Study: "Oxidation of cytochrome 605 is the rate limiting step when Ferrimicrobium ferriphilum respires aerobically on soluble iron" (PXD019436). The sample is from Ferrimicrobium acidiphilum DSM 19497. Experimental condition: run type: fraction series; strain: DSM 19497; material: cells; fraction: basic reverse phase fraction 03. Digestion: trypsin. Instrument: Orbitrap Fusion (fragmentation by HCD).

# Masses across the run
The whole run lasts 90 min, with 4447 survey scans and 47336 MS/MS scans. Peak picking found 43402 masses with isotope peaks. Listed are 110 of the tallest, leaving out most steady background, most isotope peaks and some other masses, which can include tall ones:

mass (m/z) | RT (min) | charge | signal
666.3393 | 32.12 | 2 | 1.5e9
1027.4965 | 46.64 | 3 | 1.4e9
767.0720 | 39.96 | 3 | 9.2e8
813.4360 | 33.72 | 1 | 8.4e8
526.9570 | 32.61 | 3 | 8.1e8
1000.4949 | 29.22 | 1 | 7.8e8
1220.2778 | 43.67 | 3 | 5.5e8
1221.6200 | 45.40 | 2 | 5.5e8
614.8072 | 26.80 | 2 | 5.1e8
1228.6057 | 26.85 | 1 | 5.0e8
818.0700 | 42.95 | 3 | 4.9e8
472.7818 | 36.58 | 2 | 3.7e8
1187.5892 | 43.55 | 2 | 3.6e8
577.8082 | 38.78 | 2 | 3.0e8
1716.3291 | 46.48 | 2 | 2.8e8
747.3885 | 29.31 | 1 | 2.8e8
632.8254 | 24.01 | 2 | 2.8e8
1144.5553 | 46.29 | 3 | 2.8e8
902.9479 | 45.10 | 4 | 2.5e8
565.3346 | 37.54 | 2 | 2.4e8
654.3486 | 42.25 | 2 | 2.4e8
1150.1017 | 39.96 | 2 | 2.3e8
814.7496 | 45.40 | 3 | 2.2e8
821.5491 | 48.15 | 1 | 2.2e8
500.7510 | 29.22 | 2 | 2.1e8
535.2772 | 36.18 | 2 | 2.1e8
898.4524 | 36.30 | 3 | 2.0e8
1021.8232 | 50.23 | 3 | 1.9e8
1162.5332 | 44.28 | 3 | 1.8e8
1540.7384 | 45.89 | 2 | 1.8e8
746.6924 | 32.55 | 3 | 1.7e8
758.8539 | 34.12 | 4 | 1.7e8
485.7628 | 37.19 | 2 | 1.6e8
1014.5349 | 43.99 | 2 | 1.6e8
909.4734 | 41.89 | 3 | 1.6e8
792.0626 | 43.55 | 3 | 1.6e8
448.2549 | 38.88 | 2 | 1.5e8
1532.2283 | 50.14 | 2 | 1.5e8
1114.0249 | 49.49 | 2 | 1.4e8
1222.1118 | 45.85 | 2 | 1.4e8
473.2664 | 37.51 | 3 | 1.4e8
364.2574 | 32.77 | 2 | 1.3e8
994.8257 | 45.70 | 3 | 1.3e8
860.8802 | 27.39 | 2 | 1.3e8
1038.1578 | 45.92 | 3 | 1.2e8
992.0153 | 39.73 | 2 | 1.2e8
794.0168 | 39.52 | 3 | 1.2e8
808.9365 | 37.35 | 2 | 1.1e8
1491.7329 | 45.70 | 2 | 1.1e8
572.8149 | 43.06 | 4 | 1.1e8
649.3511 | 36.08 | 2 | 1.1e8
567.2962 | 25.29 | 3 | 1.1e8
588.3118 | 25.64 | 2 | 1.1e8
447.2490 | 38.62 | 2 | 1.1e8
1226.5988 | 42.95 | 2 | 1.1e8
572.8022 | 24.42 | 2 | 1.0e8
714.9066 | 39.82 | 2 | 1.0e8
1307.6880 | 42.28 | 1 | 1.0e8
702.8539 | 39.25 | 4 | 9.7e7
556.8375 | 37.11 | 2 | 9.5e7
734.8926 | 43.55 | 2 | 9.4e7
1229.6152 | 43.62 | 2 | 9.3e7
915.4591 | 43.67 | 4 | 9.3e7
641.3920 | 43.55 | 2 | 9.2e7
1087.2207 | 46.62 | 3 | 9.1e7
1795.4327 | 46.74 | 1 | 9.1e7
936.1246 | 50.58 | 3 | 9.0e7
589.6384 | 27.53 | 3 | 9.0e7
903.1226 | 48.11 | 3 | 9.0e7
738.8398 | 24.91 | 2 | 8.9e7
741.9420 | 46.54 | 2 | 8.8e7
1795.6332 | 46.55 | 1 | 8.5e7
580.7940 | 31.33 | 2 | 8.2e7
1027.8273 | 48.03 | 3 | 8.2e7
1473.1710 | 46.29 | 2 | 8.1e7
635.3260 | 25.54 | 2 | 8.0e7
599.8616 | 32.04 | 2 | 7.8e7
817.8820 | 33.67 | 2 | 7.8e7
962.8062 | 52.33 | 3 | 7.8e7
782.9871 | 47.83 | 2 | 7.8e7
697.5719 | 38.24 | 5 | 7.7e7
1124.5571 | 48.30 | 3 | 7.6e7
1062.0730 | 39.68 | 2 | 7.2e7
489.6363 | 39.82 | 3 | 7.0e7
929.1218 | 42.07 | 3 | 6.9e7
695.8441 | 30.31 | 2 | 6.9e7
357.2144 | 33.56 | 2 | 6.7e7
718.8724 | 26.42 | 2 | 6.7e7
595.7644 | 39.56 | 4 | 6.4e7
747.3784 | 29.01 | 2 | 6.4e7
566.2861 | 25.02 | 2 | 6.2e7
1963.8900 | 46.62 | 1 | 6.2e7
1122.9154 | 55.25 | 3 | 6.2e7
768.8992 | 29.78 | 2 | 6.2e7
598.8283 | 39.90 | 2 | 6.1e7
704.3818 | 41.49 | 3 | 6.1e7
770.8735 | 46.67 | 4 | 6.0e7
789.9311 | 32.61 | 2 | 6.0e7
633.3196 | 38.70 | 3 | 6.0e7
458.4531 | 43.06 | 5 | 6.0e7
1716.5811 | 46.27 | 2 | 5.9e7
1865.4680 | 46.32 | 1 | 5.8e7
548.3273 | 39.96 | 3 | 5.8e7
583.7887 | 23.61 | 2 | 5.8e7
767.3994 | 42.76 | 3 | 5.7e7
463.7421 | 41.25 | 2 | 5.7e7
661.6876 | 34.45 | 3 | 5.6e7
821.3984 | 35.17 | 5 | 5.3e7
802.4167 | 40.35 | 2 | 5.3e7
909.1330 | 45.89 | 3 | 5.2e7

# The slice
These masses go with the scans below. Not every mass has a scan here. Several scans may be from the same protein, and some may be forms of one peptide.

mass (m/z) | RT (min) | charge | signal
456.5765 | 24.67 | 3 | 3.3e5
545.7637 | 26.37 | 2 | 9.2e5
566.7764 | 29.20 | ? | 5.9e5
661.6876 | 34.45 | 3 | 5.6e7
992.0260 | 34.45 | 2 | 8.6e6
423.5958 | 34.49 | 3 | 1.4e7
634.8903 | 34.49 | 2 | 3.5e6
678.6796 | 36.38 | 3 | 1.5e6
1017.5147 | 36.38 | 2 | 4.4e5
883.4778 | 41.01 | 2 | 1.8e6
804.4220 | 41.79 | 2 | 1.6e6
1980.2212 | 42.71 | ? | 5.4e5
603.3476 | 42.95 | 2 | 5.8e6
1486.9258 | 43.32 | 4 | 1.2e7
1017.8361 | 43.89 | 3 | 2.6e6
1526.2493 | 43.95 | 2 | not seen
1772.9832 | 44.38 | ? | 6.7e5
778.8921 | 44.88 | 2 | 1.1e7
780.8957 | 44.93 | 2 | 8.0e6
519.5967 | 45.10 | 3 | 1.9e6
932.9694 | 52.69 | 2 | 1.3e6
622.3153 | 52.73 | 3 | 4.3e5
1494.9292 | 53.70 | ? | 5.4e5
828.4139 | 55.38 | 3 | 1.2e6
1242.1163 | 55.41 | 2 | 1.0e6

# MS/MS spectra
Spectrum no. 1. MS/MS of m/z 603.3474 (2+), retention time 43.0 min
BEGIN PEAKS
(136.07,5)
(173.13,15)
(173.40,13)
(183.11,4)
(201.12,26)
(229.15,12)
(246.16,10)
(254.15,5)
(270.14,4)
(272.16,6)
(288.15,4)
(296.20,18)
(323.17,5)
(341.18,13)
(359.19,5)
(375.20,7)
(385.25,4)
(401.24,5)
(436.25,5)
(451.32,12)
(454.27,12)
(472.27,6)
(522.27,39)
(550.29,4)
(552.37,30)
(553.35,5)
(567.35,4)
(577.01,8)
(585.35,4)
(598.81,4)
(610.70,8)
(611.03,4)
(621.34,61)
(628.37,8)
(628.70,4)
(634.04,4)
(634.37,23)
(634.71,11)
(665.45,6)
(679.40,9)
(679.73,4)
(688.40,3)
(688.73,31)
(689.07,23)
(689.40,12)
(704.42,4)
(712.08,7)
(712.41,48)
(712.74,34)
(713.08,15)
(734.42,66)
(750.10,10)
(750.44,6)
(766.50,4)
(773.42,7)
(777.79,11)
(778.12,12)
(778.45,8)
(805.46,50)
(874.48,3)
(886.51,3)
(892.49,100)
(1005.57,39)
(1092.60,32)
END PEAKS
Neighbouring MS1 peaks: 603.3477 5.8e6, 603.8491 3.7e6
Proposed sequence: LSLSALVFEAR [0.99]
Source protein: Inner membrane protein YccS (yccS2, A0A0D8FUN3)
Peaks accounted for: 173.13 is a2, 183.11 is b2-H2O, 201.12 is b2, 246.16 is y2, 254.15 is internal LSA-H2O, 270.14 is internal SLS-H2O, 272.16 is internal LSA, 288.15 is internal SLS, 296.20 is b3-H2O, 359.19 is internal SLSA, 375.20 is y3, 385.25 is internal LSAL, 401.24 is b4, 454.27 is b5-H2O, 472.27 is b5, 522.27 is y4, 567.35 is b6-H2O, 585.35 is b6, 621.34 is y5, 734.42 is y6, 805.46 is y7, 874.48 is y8-H2O, 892.49 is y8, 1005.57 is y9, 1092.60 is y10

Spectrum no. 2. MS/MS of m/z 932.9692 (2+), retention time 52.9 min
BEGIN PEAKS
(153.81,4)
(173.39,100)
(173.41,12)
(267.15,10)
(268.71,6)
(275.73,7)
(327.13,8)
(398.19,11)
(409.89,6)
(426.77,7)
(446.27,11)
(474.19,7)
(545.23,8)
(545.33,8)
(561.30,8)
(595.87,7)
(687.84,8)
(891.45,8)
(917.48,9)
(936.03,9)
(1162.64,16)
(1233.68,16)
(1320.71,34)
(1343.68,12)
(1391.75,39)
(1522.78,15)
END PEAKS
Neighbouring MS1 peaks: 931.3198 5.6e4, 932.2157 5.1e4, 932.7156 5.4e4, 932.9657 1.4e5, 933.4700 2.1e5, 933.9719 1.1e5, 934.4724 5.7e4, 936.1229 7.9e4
Proposed sequence: GGPMMASADEFLIVLTGR [0.90]
Source protein: Putative hydrolase YxeP (yxeP, A0A0D8FXT0)
Peaks accounted for: 446.27 is y4, 474.19 is b5, 545.23 is b6, 545.33 is y5, 1162.64 is y10, 1233.68 is y11, 1320.71 is y12, 1391.75 is y13, 1522.78 is y14

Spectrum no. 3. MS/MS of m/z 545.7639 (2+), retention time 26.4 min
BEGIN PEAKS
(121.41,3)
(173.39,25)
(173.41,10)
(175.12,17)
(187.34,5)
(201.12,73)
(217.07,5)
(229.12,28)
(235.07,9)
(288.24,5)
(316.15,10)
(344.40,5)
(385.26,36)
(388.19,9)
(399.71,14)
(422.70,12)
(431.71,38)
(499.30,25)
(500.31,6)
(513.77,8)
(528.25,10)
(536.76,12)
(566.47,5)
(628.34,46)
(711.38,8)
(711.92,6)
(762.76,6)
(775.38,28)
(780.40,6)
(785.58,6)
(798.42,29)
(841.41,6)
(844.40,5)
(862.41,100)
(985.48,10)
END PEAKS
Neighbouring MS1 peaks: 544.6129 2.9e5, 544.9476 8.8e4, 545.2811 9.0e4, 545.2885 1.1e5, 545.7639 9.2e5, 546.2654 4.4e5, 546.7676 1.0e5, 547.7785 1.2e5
Proposed sequence: DLSM[+15.9949]ENPIR [0.99]
Source protein: Pup--protein ligase (pafA, A0A0D8FXC5)
Peaks accounted for: 175.12 is y1, 201.12 is a2, 217.07 is internal SM[+15.9949]-H2O, 229.12 is b2, 235.07 is internal SM[+15.9949], 316.15 is b3, 385.26 is y3, 388.19 is y6++, 399.71 is y7-CH4SO++, 422.70 is y7-H2O++, 431.71 is y7++, 499.30 is y4, 513.77 is p-CH4SO++, 536.76 is p-H2O++, 628.34 is y5, 711.38 is y6-CH4SO, 775.38 is y6, 798.42 is y7-CH4SO, 844.40 is y7-H2O, 862.41 is y7

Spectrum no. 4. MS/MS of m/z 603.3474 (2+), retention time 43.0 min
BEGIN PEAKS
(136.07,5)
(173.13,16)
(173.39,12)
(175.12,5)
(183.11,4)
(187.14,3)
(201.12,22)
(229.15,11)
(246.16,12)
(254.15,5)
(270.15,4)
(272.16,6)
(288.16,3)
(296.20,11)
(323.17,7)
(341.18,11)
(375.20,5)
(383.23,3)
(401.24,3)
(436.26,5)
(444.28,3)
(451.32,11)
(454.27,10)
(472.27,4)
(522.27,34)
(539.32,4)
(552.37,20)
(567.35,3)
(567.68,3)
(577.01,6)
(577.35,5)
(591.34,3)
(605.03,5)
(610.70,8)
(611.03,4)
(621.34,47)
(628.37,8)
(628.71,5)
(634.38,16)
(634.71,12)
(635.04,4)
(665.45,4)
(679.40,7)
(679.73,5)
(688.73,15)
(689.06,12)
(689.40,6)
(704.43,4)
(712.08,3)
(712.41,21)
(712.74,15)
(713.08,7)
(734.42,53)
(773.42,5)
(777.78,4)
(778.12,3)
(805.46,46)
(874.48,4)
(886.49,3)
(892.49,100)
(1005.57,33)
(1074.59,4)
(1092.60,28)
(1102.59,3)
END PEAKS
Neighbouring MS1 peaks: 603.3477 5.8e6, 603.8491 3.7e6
The same precursor as scan 1 and at about the same time. Shared peaks include scan 1's y3, y4, y5, y6, y7, y8, y9 and y10.
Proposed sequence: LSLSALVFEAR [0.99]
Source protein: Inner membrane protein YccS (yccS2, A0A0D8FUN3)
Peaks accounted for: 173.13 is a2, 175.12 is y1, 183.11 is b2-H2O, 201.12 is b2, 246.16 is y2, 254.15 is internal LSA-H2O, 270.15 is internal SLS-H2O, 272.16 is internal LSA, 288.16 is internal SLS, 296.20 is b3-H2O, 375.20 is y3, 383.23 is b4-H2O, 401.24 is b4, 444.28 is a5, 454.27 is b5-H2O, 472.27 is b5, 522.27 is y4, 567.35 is b6-H2O, 621.34 is y5, 734.42 is y6, 805.46 is y7, 874.48 is y8-H2O, 892.49 is y8, 1005.57 is y9, 1074.59 is y10-H2O, 1092.60 is y10

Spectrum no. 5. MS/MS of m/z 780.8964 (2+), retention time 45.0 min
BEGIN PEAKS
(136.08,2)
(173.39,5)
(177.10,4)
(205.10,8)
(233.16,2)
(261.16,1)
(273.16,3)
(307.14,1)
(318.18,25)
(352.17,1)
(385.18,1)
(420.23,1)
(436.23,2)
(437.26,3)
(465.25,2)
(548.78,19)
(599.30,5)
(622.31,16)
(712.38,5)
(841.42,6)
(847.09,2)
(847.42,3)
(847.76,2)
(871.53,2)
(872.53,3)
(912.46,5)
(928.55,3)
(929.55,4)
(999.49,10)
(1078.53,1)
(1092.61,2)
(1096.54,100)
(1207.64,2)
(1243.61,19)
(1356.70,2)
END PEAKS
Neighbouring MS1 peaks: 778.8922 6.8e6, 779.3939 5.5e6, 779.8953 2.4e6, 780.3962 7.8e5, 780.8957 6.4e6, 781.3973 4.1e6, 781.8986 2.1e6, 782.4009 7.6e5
Proposed sequence: GFIFPSAEIYGGFR [0.99]
Source protein: Glycine--tRNA ligase (glyQS, A0A0D8FUN0)
Peaks accounted for: 136.08 is immonium Y, 177.10 is a2, 205.10 is b2, 233.16 is internal FI-CO, 261.16 is internal FI, 318.18 is b3, 385.18 is internal PSAE, 436.23 is y4, 437.26 is a4, 465.25 is b4, 548.78 is y10++, 599.30 is y5, 622.31 is y11++, 712.38 is y6, 841.42 is y7, 912.46 is y8, 999.49 is y9, 1078.53 is y10-H2O, 1096.54 is y10, 1243.61 is y11, 1356.70 is y12

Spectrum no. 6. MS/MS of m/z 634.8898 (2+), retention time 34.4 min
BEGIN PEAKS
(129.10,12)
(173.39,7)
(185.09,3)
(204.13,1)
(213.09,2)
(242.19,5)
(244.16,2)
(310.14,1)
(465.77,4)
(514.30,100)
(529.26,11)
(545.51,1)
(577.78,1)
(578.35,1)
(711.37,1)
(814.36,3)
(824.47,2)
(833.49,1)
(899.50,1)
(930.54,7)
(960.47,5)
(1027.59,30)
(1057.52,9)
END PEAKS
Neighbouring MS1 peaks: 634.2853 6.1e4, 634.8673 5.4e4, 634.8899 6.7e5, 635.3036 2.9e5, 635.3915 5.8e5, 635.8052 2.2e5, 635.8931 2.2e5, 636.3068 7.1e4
Proposed sequence: LKPPFGIAQLGK [0.90]
Source protein: Glycine--tRNA ligase (glyQS, A0A0D8FUN0)
Peaks accounted for: 129.10 is y1-H2O, 204.13 is y2, 242.19 is b2, 465.77 is y9++, 514.30 is y10++, 578.35 is y11++, 833.49 is y8, 930.54 is y9, 1027.59 is y10

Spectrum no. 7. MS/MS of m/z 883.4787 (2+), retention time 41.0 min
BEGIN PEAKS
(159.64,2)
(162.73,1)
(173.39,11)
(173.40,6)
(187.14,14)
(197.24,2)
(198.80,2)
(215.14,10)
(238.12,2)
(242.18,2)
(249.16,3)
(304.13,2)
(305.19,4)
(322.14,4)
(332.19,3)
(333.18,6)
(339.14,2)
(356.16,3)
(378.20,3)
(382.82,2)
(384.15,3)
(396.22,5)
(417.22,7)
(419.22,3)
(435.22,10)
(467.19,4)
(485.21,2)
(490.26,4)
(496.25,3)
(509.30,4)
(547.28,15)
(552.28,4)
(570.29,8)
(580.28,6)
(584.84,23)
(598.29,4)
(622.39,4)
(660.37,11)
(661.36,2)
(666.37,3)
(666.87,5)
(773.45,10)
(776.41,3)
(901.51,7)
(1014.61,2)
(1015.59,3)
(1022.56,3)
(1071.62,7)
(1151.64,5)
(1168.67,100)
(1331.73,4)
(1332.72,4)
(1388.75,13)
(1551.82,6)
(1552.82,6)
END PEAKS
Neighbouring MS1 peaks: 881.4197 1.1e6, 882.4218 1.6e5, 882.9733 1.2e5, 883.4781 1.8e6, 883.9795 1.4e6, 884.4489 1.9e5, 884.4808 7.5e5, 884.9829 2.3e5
Proposed sequence: TLYGYPGLQLLGASGQK [0.99]
Source protein: DUF4232 domain-containing protein (FEAC_03240, A0A0D8FYV9)
Peaks accounted for: 187.14 is a2, 215.14 is b2, 332.19 is y3, 378.20 is b3, 384.15 is internal YGY, 396.22 is internal PGLQ, 417.22 is b4-H2O, 419.22 is y4, 435.22 is b4, 490.26 is y5, 509.30 is internal PGLQL, 547.28 is y6, 570.29 is a5, 580.28 is b5-H2O, 584.84 is y12++, 598.29 is b5, 622.39 is internal PGLQLL, 660.37 is y7, 666.37 is y13++, 666.87 is y13++ iso1, 773.45 is y8, 776.41 is y15++, 901.51 is y9, 1014.61 is y10, 1071.62 is y11, 1151.64 is y12-NH3, 1168.67 is y12, 1331.73 is y13, 1388.75 is y14, 1551.82 is y15, 1552.82 is y15 iso1

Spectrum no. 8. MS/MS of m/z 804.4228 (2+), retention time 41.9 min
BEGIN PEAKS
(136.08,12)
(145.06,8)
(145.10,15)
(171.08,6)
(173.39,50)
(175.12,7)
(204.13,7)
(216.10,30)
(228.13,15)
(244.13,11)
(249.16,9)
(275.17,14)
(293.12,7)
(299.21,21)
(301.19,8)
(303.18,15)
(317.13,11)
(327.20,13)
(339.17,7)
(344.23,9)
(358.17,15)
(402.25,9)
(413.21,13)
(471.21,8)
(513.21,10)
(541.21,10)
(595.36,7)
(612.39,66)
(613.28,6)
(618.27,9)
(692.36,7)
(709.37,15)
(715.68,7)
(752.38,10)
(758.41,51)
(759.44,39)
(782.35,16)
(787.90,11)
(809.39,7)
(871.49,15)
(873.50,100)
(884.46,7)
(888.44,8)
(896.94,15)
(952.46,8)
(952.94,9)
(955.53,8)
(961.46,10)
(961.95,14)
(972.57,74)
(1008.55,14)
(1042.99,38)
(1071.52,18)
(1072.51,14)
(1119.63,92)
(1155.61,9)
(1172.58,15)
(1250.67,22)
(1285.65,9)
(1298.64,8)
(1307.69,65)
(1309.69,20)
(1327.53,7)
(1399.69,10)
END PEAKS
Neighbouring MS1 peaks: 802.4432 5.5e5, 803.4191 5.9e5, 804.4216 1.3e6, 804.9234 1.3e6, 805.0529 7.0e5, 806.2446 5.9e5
Proposed sequence: TAQGMFVNFPLVQR [0.99]
Source protein: Glycine--tRNA ligase (glyQS, A0A0D8FUN0)
Peaks accounted for: 145.10 is a2, 175.12 is y1, 228.13 is internal VQ, 303.18 is y2, 317.13 is internal QGM, 358.17 is b4, 402.25 is y3, 471.21 is b5-H2O, 595.36 is y5-NH3, 612.39 is y5, 618.27 is b6-H2O, 759.44 is y6, 873.50 is y7, 955.53 is y8-NH3, 972.57 is y8, 1119.63 is y9, 1250.67 is y10, 1307.69 is y11

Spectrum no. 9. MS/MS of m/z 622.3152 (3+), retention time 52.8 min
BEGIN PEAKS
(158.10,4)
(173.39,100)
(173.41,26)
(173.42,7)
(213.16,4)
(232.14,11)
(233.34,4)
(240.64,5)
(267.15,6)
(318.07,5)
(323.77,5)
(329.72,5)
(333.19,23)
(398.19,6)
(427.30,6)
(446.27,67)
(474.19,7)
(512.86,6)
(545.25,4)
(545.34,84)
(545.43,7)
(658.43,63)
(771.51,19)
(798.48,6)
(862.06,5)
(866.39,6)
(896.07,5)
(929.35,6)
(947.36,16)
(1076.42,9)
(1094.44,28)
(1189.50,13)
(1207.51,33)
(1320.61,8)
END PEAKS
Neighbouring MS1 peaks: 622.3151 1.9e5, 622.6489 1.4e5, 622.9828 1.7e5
The same neutral mass as scan 2, in a different charge state and at about the same time. Shared peaks include scan 2's b5, y4 and y5.
Proposed sequence: GGPMMASADEFLIVLTGR [0.90]
Source protein: Putative hydrolase YxeP (yxeP, A0A0D8FXT0)
Peaks accounted for: 213.16 is internal IV, 232.14 is y2, 329.72 is y6++, 333.19 is y3, 446.27 is y4, 474.19 is b5, 545.34 is y5, 658.43 is y6, 771.51 is y7, 929.35 is b10-H2O, 947.36 is b10, 1076.42 is b11-H2O, 1094.44 is b11, 1189.50 is b12-H2O, 1207.51 is b12, 1320.61 is b13

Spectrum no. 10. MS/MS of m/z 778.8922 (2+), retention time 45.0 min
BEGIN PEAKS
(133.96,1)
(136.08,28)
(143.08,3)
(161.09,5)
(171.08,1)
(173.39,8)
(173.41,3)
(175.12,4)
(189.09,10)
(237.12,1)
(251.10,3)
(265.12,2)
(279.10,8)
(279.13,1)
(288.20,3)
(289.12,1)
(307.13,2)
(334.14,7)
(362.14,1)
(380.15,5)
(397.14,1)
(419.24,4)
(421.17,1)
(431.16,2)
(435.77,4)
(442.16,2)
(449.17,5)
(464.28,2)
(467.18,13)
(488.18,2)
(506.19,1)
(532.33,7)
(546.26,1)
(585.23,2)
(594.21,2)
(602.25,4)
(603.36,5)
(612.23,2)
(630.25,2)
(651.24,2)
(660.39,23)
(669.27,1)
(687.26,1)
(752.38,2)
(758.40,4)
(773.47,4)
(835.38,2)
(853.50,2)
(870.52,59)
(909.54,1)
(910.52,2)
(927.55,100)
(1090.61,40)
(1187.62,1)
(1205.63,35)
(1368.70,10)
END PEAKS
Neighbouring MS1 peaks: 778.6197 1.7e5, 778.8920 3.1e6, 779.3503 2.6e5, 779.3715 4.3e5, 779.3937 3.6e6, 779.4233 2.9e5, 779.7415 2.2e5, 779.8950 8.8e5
Proposed sequence: STYDYGPLGALMLR [0.99]
Source protein: Glycine--tRNA ligase (glyQS, A0A0D8FUN0)
Peaks accounted for: 136.08 is immonium Y, 161.09 is a2, 171.08 is b2-H2O, 175.12 is y1, 189.09 is b2, 237.12 is internal TY-CO, 251.10 is internal YD-CO, 265.12 is internal TY, 279.10 is internal YD, 288.20 is y2, 334.14 is b3-H2O, 362.14 is internal TYD-H2O, 380.15 is internal TYD, 419.24 is y3, 435.77 is y8++, 442.16 is internal YDY, 449.17 is b4-H2O, 464.28 is y9++, 467.18 is b4, 532.33 is y4, 602.25 is a5, 603.36 is y5, 612.23 is b5-H2O, 630.25 is b5, 660.39 is y6, 687.26 is b6, 773.47 is y7, 853.50 is y8-NH3, 870.52 is y8, 910.52 is y9-NH3, 927.55 is y9, 1090.61 is y10, 1187.62 is y11-H2O, 1205.63 is y11, 1368.70 is y12

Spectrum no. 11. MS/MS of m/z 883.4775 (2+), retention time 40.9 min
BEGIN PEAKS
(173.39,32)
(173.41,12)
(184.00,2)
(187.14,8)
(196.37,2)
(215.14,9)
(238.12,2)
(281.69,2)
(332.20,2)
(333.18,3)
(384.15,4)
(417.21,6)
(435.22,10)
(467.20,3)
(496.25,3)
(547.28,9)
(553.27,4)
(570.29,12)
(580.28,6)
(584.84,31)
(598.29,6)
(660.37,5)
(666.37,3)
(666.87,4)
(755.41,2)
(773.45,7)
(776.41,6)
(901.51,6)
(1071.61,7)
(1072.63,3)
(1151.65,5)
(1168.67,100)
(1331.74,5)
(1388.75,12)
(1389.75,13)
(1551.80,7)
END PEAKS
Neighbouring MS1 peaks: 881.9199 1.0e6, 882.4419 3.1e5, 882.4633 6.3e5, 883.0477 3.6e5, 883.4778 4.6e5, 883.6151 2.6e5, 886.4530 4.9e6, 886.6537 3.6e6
The same precursor as scan 7 and at about the same time. Shared peaks include that scan's y11, y12, y12++, y13, y13++, y14, y15 and y15++.
Proposed sequence: TLYGYPGLQLLGASGQK [0.99]
Source protein: DUF4232 domain-containing protein (FEAC_03240, A0A0D8FYV9)
Peaks accounted for: 187.14 is a2, 215.14 is b2, 332.20 is y3, 384.15 is internal YGY, 417.21 is b4-H2O, 435.22 is b4, 547.28 is y6, 570.29 is a5, 580.28 is b5-H2O, 584.84 is y12++, 598.29 is b5, 660.37 is y7, 666.37 is y13++, 666.87 is y13++ iso1, 773.45 is y8, 776.41 is y15++, 901.51 is y9, 1071.61 is y11, 1151.65 is y12-NH3, 1168.67 is y12, 1331.74 is y13, 1388.75 is y14, 1389.75 is y14 iso1, 1551.80 is y15

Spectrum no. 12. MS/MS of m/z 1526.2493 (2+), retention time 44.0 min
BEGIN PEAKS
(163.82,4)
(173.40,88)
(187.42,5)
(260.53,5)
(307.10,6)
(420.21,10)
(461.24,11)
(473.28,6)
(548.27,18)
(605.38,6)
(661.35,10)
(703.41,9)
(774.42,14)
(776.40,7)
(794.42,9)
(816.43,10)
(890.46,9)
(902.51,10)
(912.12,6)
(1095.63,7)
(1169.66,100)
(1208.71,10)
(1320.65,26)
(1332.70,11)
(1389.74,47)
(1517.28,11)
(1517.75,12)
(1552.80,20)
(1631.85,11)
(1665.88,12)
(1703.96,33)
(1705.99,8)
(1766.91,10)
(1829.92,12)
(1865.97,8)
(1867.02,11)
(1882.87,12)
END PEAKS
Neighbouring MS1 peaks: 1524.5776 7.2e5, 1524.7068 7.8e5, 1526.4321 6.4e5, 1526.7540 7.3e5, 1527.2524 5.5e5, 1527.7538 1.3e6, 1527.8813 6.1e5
Proposed sequence: TYTLVNTGSTSC[+57.0215]TLYGYPGLQLLGASGQ[+0.9840]K [0.85]
Source protein: DUF4232 domain-containing protein (FEAC_03240, A0A0D8FYV9)
Peaks accounted for: 420.21 is y4, 461.24 is b4-H2O, 548.27 is y6, 661.35 is y7, 774.42 is y8, 776.40 is b7-NH3, 902.51 is y9, 1169.66 is y12, 1332.70 is y13, 1389.74 is y14, 1517.75 is p-NH3++, 1552.80 is y15, 1665.88 is y16, 1766.91 is y17, 1882.87 is b17

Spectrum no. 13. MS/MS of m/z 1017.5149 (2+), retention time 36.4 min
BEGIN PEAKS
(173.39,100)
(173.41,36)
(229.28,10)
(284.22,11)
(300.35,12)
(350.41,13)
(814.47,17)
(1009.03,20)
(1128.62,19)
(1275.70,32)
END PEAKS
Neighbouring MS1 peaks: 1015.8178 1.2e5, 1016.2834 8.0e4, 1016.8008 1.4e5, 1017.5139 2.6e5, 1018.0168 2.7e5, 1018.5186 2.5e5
Proposed sequence: C[+57.0215]YAQHVFSNLPSGIIATR [0.60]
Source protein: Putative hydrolase YxeP (yxeP, A0A0D8FXT0), if the peptide is right
Peaks accounted for: 814.47 is y8, 1128.62 is y11, 1275.70 is y12

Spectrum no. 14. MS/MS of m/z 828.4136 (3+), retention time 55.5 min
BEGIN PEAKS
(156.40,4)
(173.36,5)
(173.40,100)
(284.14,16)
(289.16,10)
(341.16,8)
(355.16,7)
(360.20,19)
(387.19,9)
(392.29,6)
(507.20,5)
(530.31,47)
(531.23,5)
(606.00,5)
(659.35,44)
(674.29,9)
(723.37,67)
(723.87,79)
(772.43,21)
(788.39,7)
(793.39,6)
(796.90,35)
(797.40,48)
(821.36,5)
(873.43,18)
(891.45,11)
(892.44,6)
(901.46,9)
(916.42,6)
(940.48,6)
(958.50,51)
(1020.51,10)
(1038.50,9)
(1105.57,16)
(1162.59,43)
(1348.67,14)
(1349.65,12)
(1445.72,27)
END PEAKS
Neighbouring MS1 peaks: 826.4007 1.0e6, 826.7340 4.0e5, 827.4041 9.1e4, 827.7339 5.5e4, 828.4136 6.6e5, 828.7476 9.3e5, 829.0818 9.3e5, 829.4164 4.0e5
Proposed sequence: GTIDVEYLFPWGFGELEGIANR [0.99]
Source protein: Glycine--tRNA ligase (glyQS, A0A0D8FUN0)
Peaks accounted for: 284.14 is internal PW, 289.16 is y2, 341.16 is internal PWG, 360.20 is y3, 387.19 is b4, 530.31 is y5, 659.35 is y6, 674.29 is internal PWGFGE, 723.37 is y13++, 723.87 is y13++ iso1, 772.43 is y7, 788.39 is y14-NH3++, 796.90 is y14++, 797.40 is y14++ iso1, 873.43 is b8-H2O, 891.45 is b8, 940.48 is y9-H2O, 958.50 is y9, 1020.51 is b9-H2O, 1105.57 is y10, 1162.59 is y11, 1348.67 is y12, 1445.72 is y13

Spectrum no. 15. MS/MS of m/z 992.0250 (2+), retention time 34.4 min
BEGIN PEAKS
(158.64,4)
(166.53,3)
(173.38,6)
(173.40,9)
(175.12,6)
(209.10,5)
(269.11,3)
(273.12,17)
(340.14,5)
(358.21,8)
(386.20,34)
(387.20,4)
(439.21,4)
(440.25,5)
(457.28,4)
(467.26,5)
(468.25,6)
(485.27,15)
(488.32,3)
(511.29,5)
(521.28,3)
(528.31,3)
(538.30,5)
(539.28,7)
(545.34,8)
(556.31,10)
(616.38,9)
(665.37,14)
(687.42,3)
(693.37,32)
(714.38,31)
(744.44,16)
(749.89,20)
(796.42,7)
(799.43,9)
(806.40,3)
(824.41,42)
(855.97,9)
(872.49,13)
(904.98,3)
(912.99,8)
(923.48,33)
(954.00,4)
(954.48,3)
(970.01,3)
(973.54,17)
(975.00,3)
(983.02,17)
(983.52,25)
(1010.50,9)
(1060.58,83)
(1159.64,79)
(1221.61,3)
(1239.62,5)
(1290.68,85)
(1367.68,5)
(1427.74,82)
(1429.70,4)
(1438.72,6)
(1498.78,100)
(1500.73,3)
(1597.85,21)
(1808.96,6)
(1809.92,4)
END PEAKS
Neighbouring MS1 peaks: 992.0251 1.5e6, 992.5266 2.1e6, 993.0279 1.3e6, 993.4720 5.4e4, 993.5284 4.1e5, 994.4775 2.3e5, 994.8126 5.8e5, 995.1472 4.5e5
Proposed sequence: SANLVAHMVSTQGAAGSIIR [0.99]
Source protein: DUF4232 domain-containing protein (FEAC_03240, A0A0D8FYV9)
Peaks accounted for: 175.12 is y1, 209.10 is internal AH, 269.11 is internal HM, 273.12 is b3, 340.14 is internal AHM, 358.21 is a4, 386.20 is b4, 439.21 is internal VAHM, 457.28 is a5, 467.26 is b5-H2O, 468.25 is b5-NH3, 485.27 is b5, 488.32 is y4, 528.31 is y5-NH3, 538.30 is b6-H2O, 539.28 is b6-NH3, 545.34 is y5, 556.31 is b6, 616.38 is y6, 665.37 is a7, 687.42 is y7, 693.37 is b7, 714.38 is y14++, 744.44 is y8, 749.89 is y15++, 796.42 is a8, 799.43 is y16++, 806.40 is b8-H2O, 824.41 is b8, 855.97 is y17++, 872.49 is y9, 912.99 is y18++, 923.48 is b9, 973.54 is y10, 983.02 is p-H2O++, 983.52 is p-NH3++, 1010.50 is b10, 1060.58 is y11, 1159.64 is y12, 1221.61 is b12-H2O, 1239.62 is b12, 1290.68 is y13, 1367.68 is b14, 1427.74 is y14, 1438.72 is b15, 1498.78 is y15, 1597.85 is y16

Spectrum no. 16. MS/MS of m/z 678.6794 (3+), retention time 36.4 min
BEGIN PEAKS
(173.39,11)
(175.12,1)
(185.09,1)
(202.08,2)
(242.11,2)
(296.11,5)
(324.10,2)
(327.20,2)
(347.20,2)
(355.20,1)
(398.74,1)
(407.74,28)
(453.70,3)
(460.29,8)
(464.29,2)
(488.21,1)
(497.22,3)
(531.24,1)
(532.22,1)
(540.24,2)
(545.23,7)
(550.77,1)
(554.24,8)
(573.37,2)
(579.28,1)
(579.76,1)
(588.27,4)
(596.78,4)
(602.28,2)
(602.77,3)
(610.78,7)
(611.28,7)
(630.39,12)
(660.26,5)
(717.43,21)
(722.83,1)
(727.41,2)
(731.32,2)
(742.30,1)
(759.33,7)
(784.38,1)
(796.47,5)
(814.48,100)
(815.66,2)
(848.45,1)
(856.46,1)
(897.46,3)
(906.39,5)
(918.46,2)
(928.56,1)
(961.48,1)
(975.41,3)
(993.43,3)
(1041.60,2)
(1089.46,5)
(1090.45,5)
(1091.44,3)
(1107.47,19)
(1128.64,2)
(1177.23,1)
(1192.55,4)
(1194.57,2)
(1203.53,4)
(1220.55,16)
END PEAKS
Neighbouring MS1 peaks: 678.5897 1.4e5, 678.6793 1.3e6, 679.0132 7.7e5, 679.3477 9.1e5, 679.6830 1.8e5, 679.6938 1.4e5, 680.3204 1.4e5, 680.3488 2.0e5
Proposed sequence: C[+57.0215]YAQHVFSNLPSGIIATR [0.99]
Source protein: Putative hydrolase YxeP (yxeP, A0A0D8FXT0)
Peaks accounted for: 175.12 is y1, 185.09 is internal PS, 202.08 is internal SN, 242.11 is internal PSG, 296.11 is a2, 324.10 is b2, 347.20 is y3, 355.20 is internal LPSG, 398.74 is y8-H2O++, 407.74 is y8++, 453.70 is b7++, 460.29 is y4, 464.29 is y9++, 488.21 is b8-H2O++, 497.22 is b8++, 545.23 is b9-H2O++, 554.24 is b9++, 573.37 is y5, 610.78 is b10++, 611.28 is b10++ iso1, 630.39 is y6, 660.26 is b5, 717.43 is y7, 722.83 is b13-NH3++, 731.32 is a6, 742.30 is b6-NH3, 759.33 is b6, 796.47 is y8-H2O, 814.48 is y8, 906.39 is b7, 975.41 is b8-H2O, 993.43 is b8, 1041.60 is y10, 1089.46 is b9-H2O, 1090.45 is b9-H2O iso1, 1107.47 is b9, 1128.64 is y11, 1192.55 is a10, 1203.53 is b10-NH3, 1220.55 is b10

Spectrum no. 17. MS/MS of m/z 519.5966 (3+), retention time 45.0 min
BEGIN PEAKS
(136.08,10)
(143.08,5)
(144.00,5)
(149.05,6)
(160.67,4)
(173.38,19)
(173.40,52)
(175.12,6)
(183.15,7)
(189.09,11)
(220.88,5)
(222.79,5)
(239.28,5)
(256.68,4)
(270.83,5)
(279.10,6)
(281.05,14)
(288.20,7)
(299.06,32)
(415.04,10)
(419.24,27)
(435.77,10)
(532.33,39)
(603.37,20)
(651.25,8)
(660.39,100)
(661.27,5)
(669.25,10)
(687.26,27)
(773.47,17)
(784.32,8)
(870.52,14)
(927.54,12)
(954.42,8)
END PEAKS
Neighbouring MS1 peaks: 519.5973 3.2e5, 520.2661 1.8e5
The same neutral mass as scan 10, at another charge and at about the same time. Shared peaks include scan 10's y3, y4, y5, y6, y7, y8, y8++ and y9.
Proposed sequence: STYDYGPLGALMLR [0.99]
Source protein: Glycine--tRNA ligase (glyQS, A0A0D8FUN0)
Peaks accounted for: 136.08 is immonium Y, 175.12 is y1, 189.09 is b2, 279.10 is internal YD, 288.20 is y2, 419.24 is y3, 435.77 is y8++, 532.33 is y4, 603.37 is y5, 660.39 is y6, 669.25 is b6-H2O, 687.26 is b6, 773.47 is y7, 784.32 is b7, 870.52 is y8, 927.54 is y9, 954.42 is b9

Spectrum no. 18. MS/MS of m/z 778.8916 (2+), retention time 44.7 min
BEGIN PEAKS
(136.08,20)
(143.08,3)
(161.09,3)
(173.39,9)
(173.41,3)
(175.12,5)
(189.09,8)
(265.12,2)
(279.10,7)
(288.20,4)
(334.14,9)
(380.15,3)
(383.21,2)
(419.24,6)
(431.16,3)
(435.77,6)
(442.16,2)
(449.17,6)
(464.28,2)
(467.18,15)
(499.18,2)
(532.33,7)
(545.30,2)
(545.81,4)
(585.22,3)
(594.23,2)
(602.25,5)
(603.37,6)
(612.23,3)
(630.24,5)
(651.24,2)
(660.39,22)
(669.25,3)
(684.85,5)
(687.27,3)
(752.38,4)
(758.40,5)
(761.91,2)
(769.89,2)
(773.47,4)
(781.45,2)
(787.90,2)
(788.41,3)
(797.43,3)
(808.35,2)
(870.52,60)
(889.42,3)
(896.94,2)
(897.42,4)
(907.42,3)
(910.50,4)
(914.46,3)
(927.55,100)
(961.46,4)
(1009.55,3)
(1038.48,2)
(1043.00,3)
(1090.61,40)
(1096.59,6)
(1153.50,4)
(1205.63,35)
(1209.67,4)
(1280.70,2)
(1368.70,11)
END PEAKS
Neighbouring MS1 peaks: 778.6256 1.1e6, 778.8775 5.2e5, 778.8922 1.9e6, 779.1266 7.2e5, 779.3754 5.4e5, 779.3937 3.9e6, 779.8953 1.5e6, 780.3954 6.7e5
Same neutral mass as scan 17, in a different charge state and at about the same time. Recurring here: that scan's y3, y4, y5, y6, y7, y8, y8++ and y9.
Proposed sequence: STYDYGPLGALMLR [0.99]
Source protein: Glycine--tRNA ligase (glyQS, A0A0D8FUN0)
Peaks accounted for: 136.08 is immonium Y, 161.09 is a2, 175.12 is y1, 189.09 is b2, 265.12 is internal TY, 279.10 is internal YD, 288.20 is y2, 334.14 is b3-H2O, 380.15 is internal TYD, 419.24 is y3, 435.77 is y8++, 442.16 is internal YDY, 449.17 is b4-H2O, 464.28 is y9++, 467.18 is b4, 499.18 is internal YDYG, 532.33 is y4, 545.81 is y10++, 602.25 is a5, 603.37 is y5, 612.23 is b5-H2O, 630.24 is b5, 660.39 is y6, 669.25 is b6-H2O, 684.85 is y12++, 687.27 is b6, 769.89 is p-H2O++, 773.47 is y7, 870.52 is y8, 927.55 is y9, 1090.61 is y10, 1205.63 is y11, 1368.70 is y12

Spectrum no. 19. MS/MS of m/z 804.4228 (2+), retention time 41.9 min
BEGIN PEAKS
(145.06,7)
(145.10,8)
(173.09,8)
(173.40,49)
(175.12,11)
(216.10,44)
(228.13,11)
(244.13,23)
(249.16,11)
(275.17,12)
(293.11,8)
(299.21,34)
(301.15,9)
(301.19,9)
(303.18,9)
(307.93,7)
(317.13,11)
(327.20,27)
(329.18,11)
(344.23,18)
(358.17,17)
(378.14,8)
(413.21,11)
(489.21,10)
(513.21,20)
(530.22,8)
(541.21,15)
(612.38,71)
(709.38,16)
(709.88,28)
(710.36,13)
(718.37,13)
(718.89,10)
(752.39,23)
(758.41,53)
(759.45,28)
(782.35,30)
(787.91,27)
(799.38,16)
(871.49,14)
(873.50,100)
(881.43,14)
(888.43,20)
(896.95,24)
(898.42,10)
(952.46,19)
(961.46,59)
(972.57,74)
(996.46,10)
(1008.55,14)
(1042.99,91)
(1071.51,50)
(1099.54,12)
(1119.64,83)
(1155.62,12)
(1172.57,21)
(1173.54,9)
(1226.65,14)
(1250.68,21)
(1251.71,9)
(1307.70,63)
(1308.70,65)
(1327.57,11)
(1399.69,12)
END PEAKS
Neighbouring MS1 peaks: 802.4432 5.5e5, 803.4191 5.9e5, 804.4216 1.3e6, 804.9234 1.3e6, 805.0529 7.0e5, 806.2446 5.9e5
The same precursor as scan 8 and at about the same time. Shared peaks include that scan's y2, y5, y6, y7, y8, y9, y10 and y11.
Proposed sequence: TAQGMFVNFPLVQR [0.99]
Source protein: Glycine--tRNA ligase (glyQS, A0A0D8FUN0)
Peaks accounted for: 145.10 is a2, 173.09 is b2, 175.12 is y1, 301.15 is b3, 303.18 is y2, 317.13 is internal QGM, 358.17 is b4, 489.21 is b5, 612.38 is y5, 718.37 is y12++, 759.45 is y6, 873.50 is y7, 972.57 is y8, 996.46 is b9, 1119.64 is y9, 1250.68 is y10, 1307.70 is y11, 1308.70 is y11 iso1

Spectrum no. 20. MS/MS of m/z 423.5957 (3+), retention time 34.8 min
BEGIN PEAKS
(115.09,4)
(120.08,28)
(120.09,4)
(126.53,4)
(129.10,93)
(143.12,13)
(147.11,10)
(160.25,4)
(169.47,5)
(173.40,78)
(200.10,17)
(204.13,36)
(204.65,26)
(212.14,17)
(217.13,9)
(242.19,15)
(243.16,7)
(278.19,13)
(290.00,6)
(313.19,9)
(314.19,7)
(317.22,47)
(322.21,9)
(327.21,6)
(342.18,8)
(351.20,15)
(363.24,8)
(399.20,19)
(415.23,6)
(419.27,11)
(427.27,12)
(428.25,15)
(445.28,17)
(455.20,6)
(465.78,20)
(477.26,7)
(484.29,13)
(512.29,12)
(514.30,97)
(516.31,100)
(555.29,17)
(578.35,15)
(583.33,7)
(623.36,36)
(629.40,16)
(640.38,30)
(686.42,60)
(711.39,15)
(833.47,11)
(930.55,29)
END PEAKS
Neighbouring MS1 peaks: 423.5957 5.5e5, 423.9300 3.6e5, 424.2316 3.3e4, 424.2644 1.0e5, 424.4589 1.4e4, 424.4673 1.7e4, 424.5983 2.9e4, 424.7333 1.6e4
The same neutral mass as scan 6, at another charge and at about the same time. Recurring here: that scan's b2, y2, y9, y9++, y10++ and y11++.
Proposed sequence: LKPPFGIAQLGK [0.99]
Source protein: Glycine--tRNA ligase (glyQS, A0A0D8FUN0)
Peaks accounted for: 120.08 is immonium F, 129.10 is y1-H2O, 147.11 is y1, 200.10 is internal AQ, 204.13 is y2, 242.19 is b2, 313.19 is internal IAQ, 317.22 is y3, 322.21 is b3-NH3, 342.18 is internal PPF, 399.20 is internal PPFG, 419.27 is b4-NH3, 427.27 is y4-H2O, 428.25 is y4-NH3, 445.28 is y4, 465.78 is y9++, 514.30 is y10++, 516.31 is y5, 578.35 is y11++, 583.33 is internal PPFGIA, 623.36 is b6-NH3, 629.40 is y6, 640.38 is b6, 686.42 is y7, 930.55 is y9

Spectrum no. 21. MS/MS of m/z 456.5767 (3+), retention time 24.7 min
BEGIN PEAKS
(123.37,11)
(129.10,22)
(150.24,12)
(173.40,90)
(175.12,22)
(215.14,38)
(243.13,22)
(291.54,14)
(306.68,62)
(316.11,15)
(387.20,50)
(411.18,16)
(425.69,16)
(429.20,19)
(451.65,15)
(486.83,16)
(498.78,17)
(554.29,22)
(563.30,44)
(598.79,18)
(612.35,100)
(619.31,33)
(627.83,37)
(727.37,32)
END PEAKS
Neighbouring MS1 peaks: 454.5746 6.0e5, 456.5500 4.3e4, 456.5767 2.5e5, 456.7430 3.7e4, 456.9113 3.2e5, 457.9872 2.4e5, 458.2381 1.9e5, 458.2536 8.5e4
Proposed sequence: IEEGLVDPKPDR [0.99]
Source protein: Putative hydrolase YxeP (yxeP, A0A0D8FXT0)
Peaks accounted for: 175.12 is y1, 215.14 is a2, 243.13 is b2, 306.68 is y5++, 316.11 is internal EEG, 387.20 is y3, 411.18 is b4-H2O, 429.20 is b4, 498.78 is y9++, 554.29 is y10-H2O++, 563.30 is y10++, 612.35 is y5, 619.31 is y11-NH3++, 627.83 is y11++, 727.37 is y6

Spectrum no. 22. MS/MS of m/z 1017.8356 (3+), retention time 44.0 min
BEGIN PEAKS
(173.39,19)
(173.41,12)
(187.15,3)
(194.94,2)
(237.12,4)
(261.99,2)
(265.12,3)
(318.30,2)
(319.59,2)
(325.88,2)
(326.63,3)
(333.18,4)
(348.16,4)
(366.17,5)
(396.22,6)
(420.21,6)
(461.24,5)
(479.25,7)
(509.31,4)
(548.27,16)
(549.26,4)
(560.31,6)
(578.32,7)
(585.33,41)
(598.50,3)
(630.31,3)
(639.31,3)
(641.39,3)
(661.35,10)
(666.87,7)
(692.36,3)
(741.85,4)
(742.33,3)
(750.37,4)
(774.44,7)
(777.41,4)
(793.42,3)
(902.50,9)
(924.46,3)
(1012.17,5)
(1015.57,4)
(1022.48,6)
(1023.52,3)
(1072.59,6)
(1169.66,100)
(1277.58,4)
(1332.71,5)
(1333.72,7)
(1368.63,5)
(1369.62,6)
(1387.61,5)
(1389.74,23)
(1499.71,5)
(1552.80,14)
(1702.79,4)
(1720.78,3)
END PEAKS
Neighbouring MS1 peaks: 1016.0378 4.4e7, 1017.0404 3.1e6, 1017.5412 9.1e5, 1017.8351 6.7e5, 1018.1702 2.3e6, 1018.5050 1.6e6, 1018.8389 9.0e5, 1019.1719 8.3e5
Same neutral mass as scan 12, at another charge and at about the same time. The peaks in common include that scan's y6, y7, y8, y9, y12, y13, y14 and y15.
Proposed sequence: TYTLVNTGSTSC[+57.0215]TLYGYPGLQLLGASGQ[+0.9840]K [0.95]
Source protein: DUF4232 domain-containing protein (FEAC_03240, A0A0D8FYV9)
Peaks accounted for: 237.12 is a2, 265.12 is b2, 333.18 is y3, 348.16 is b3-H2O, 366.17 is b3, 396.22 is internal PGLQ, 420.21 is y4, 461.24 is b4-H2O, 479.25 is b4, 548.27 is y6, 560.31 is b5-H2O, 578.32 is b5, 585.33 is y12++, 661.35 is y7, 666.87 is y13++, 692.36 is b6, 774.44 is y8, 793.42 is b7, 902.50 is y9, 1012.17 is p-NH3+++, 1015.57 is y10, 1072.59 is y11, 1169.66 is y12, 1332.71 is y13, 1333.72 is y13 iso1, 1368.63 is b13-H2O, 1369.62 is b13-H2O iso1, 1389.74 is y14, 1499.71 is b14, 1552.80 is y15, 1702.79 is b16-NH3

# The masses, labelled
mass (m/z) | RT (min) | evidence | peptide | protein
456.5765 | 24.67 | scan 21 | IEEGLVDPKPDR | yxeP
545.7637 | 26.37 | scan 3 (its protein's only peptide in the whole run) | DLSM[+15.9949]ENPIR | pafA (rests on one peptide)
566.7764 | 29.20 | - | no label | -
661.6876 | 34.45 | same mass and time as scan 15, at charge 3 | SANLVAHMVSTQGAAGSIIR | DUF4232 domain-containing protein (A0A0D8FYV9)
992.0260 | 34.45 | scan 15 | SANLVAHMVSTQGAAGSIIR | DUF4232 domain-containing protein (A0A0D8FYV9)
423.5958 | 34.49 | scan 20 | LKPPFGIAQLGK | glyQS
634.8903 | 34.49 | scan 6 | LKPPFGIAQLGK | glyQS
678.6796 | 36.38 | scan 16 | C[+57.0215]YAQHVFSNLPSGIIATR | yxeP
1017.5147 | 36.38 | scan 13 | C[+57.0215]YAQHVFSNLPSGIIATR (uncertain) | yxeP, if the peptide is right
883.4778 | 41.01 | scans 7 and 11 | TLYGYPGLQLLGASGQK | DUF4232 domain-containing protein (A0A0D8FYV9)
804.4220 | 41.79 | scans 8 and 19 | TAQGMFVNFPLVQR | glyQS
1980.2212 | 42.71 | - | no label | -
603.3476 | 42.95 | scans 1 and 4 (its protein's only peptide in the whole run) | LSLSALVFEAR | yccS2 (rests on one peptide)
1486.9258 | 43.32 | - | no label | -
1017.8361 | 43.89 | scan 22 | TYTLVNTGSTSC[+57.0215]TLYGYPGLQLLGASGQ[+0.9840]K | DUF4232 domain-containing protein (A0A0D8FYV9)
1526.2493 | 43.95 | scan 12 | TYTLVNTGSTSC[+57.0215]TLYGYPGLQLLGASGQ[+0.9840]K | DUF4232 domain-containing protein (A0A0D8FYV9)
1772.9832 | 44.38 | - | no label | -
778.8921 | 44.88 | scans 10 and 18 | STYDYGPLGALMLR | glyQS
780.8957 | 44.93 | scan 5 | GFIFPSAEIYGGFR | glyQS
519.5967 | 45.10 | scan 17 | STYDYGPLGALMLR | glyQS
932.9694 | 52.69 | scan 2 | GGPMMASADEFLIVLTGR | yxeP
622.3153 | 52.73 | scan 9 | GGPMMASADEFLIVLTGR | yxeP
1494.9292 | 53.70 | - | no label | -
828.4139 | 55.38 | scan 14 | GTIDVEYLFPWGFGELEGIANR | glyQS
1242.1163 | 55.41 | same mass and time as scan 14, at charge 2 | GTIDVEYLFPWGFGELEGIANR | glyQS

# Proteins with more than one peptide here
- Scans 2, 9, 16 and 21: 3 peptides of Putative hydrolase YxeP (yxeP, A0A0D8FXT0). These scans cover residues 152-199 of its 394 residues. Scan 13 may belong here too.
- Scans 5, 6, 8, 10, 14, 17, 18, 19 and 20: 5 peptides of Glycine--tRNA ligase (glyQS, A0A0D8FUN0). These scans cover residues 18-45, 146-159, 163-174 and 247-268 of its 444 residues.
- Scans 7, 11, 12, 15 and 22: 3 peptides of DUF4232 domain-containing protein (FEAC_03240, A0A0D8FYV9). These scans cover residues 73-121 of its 212 residues.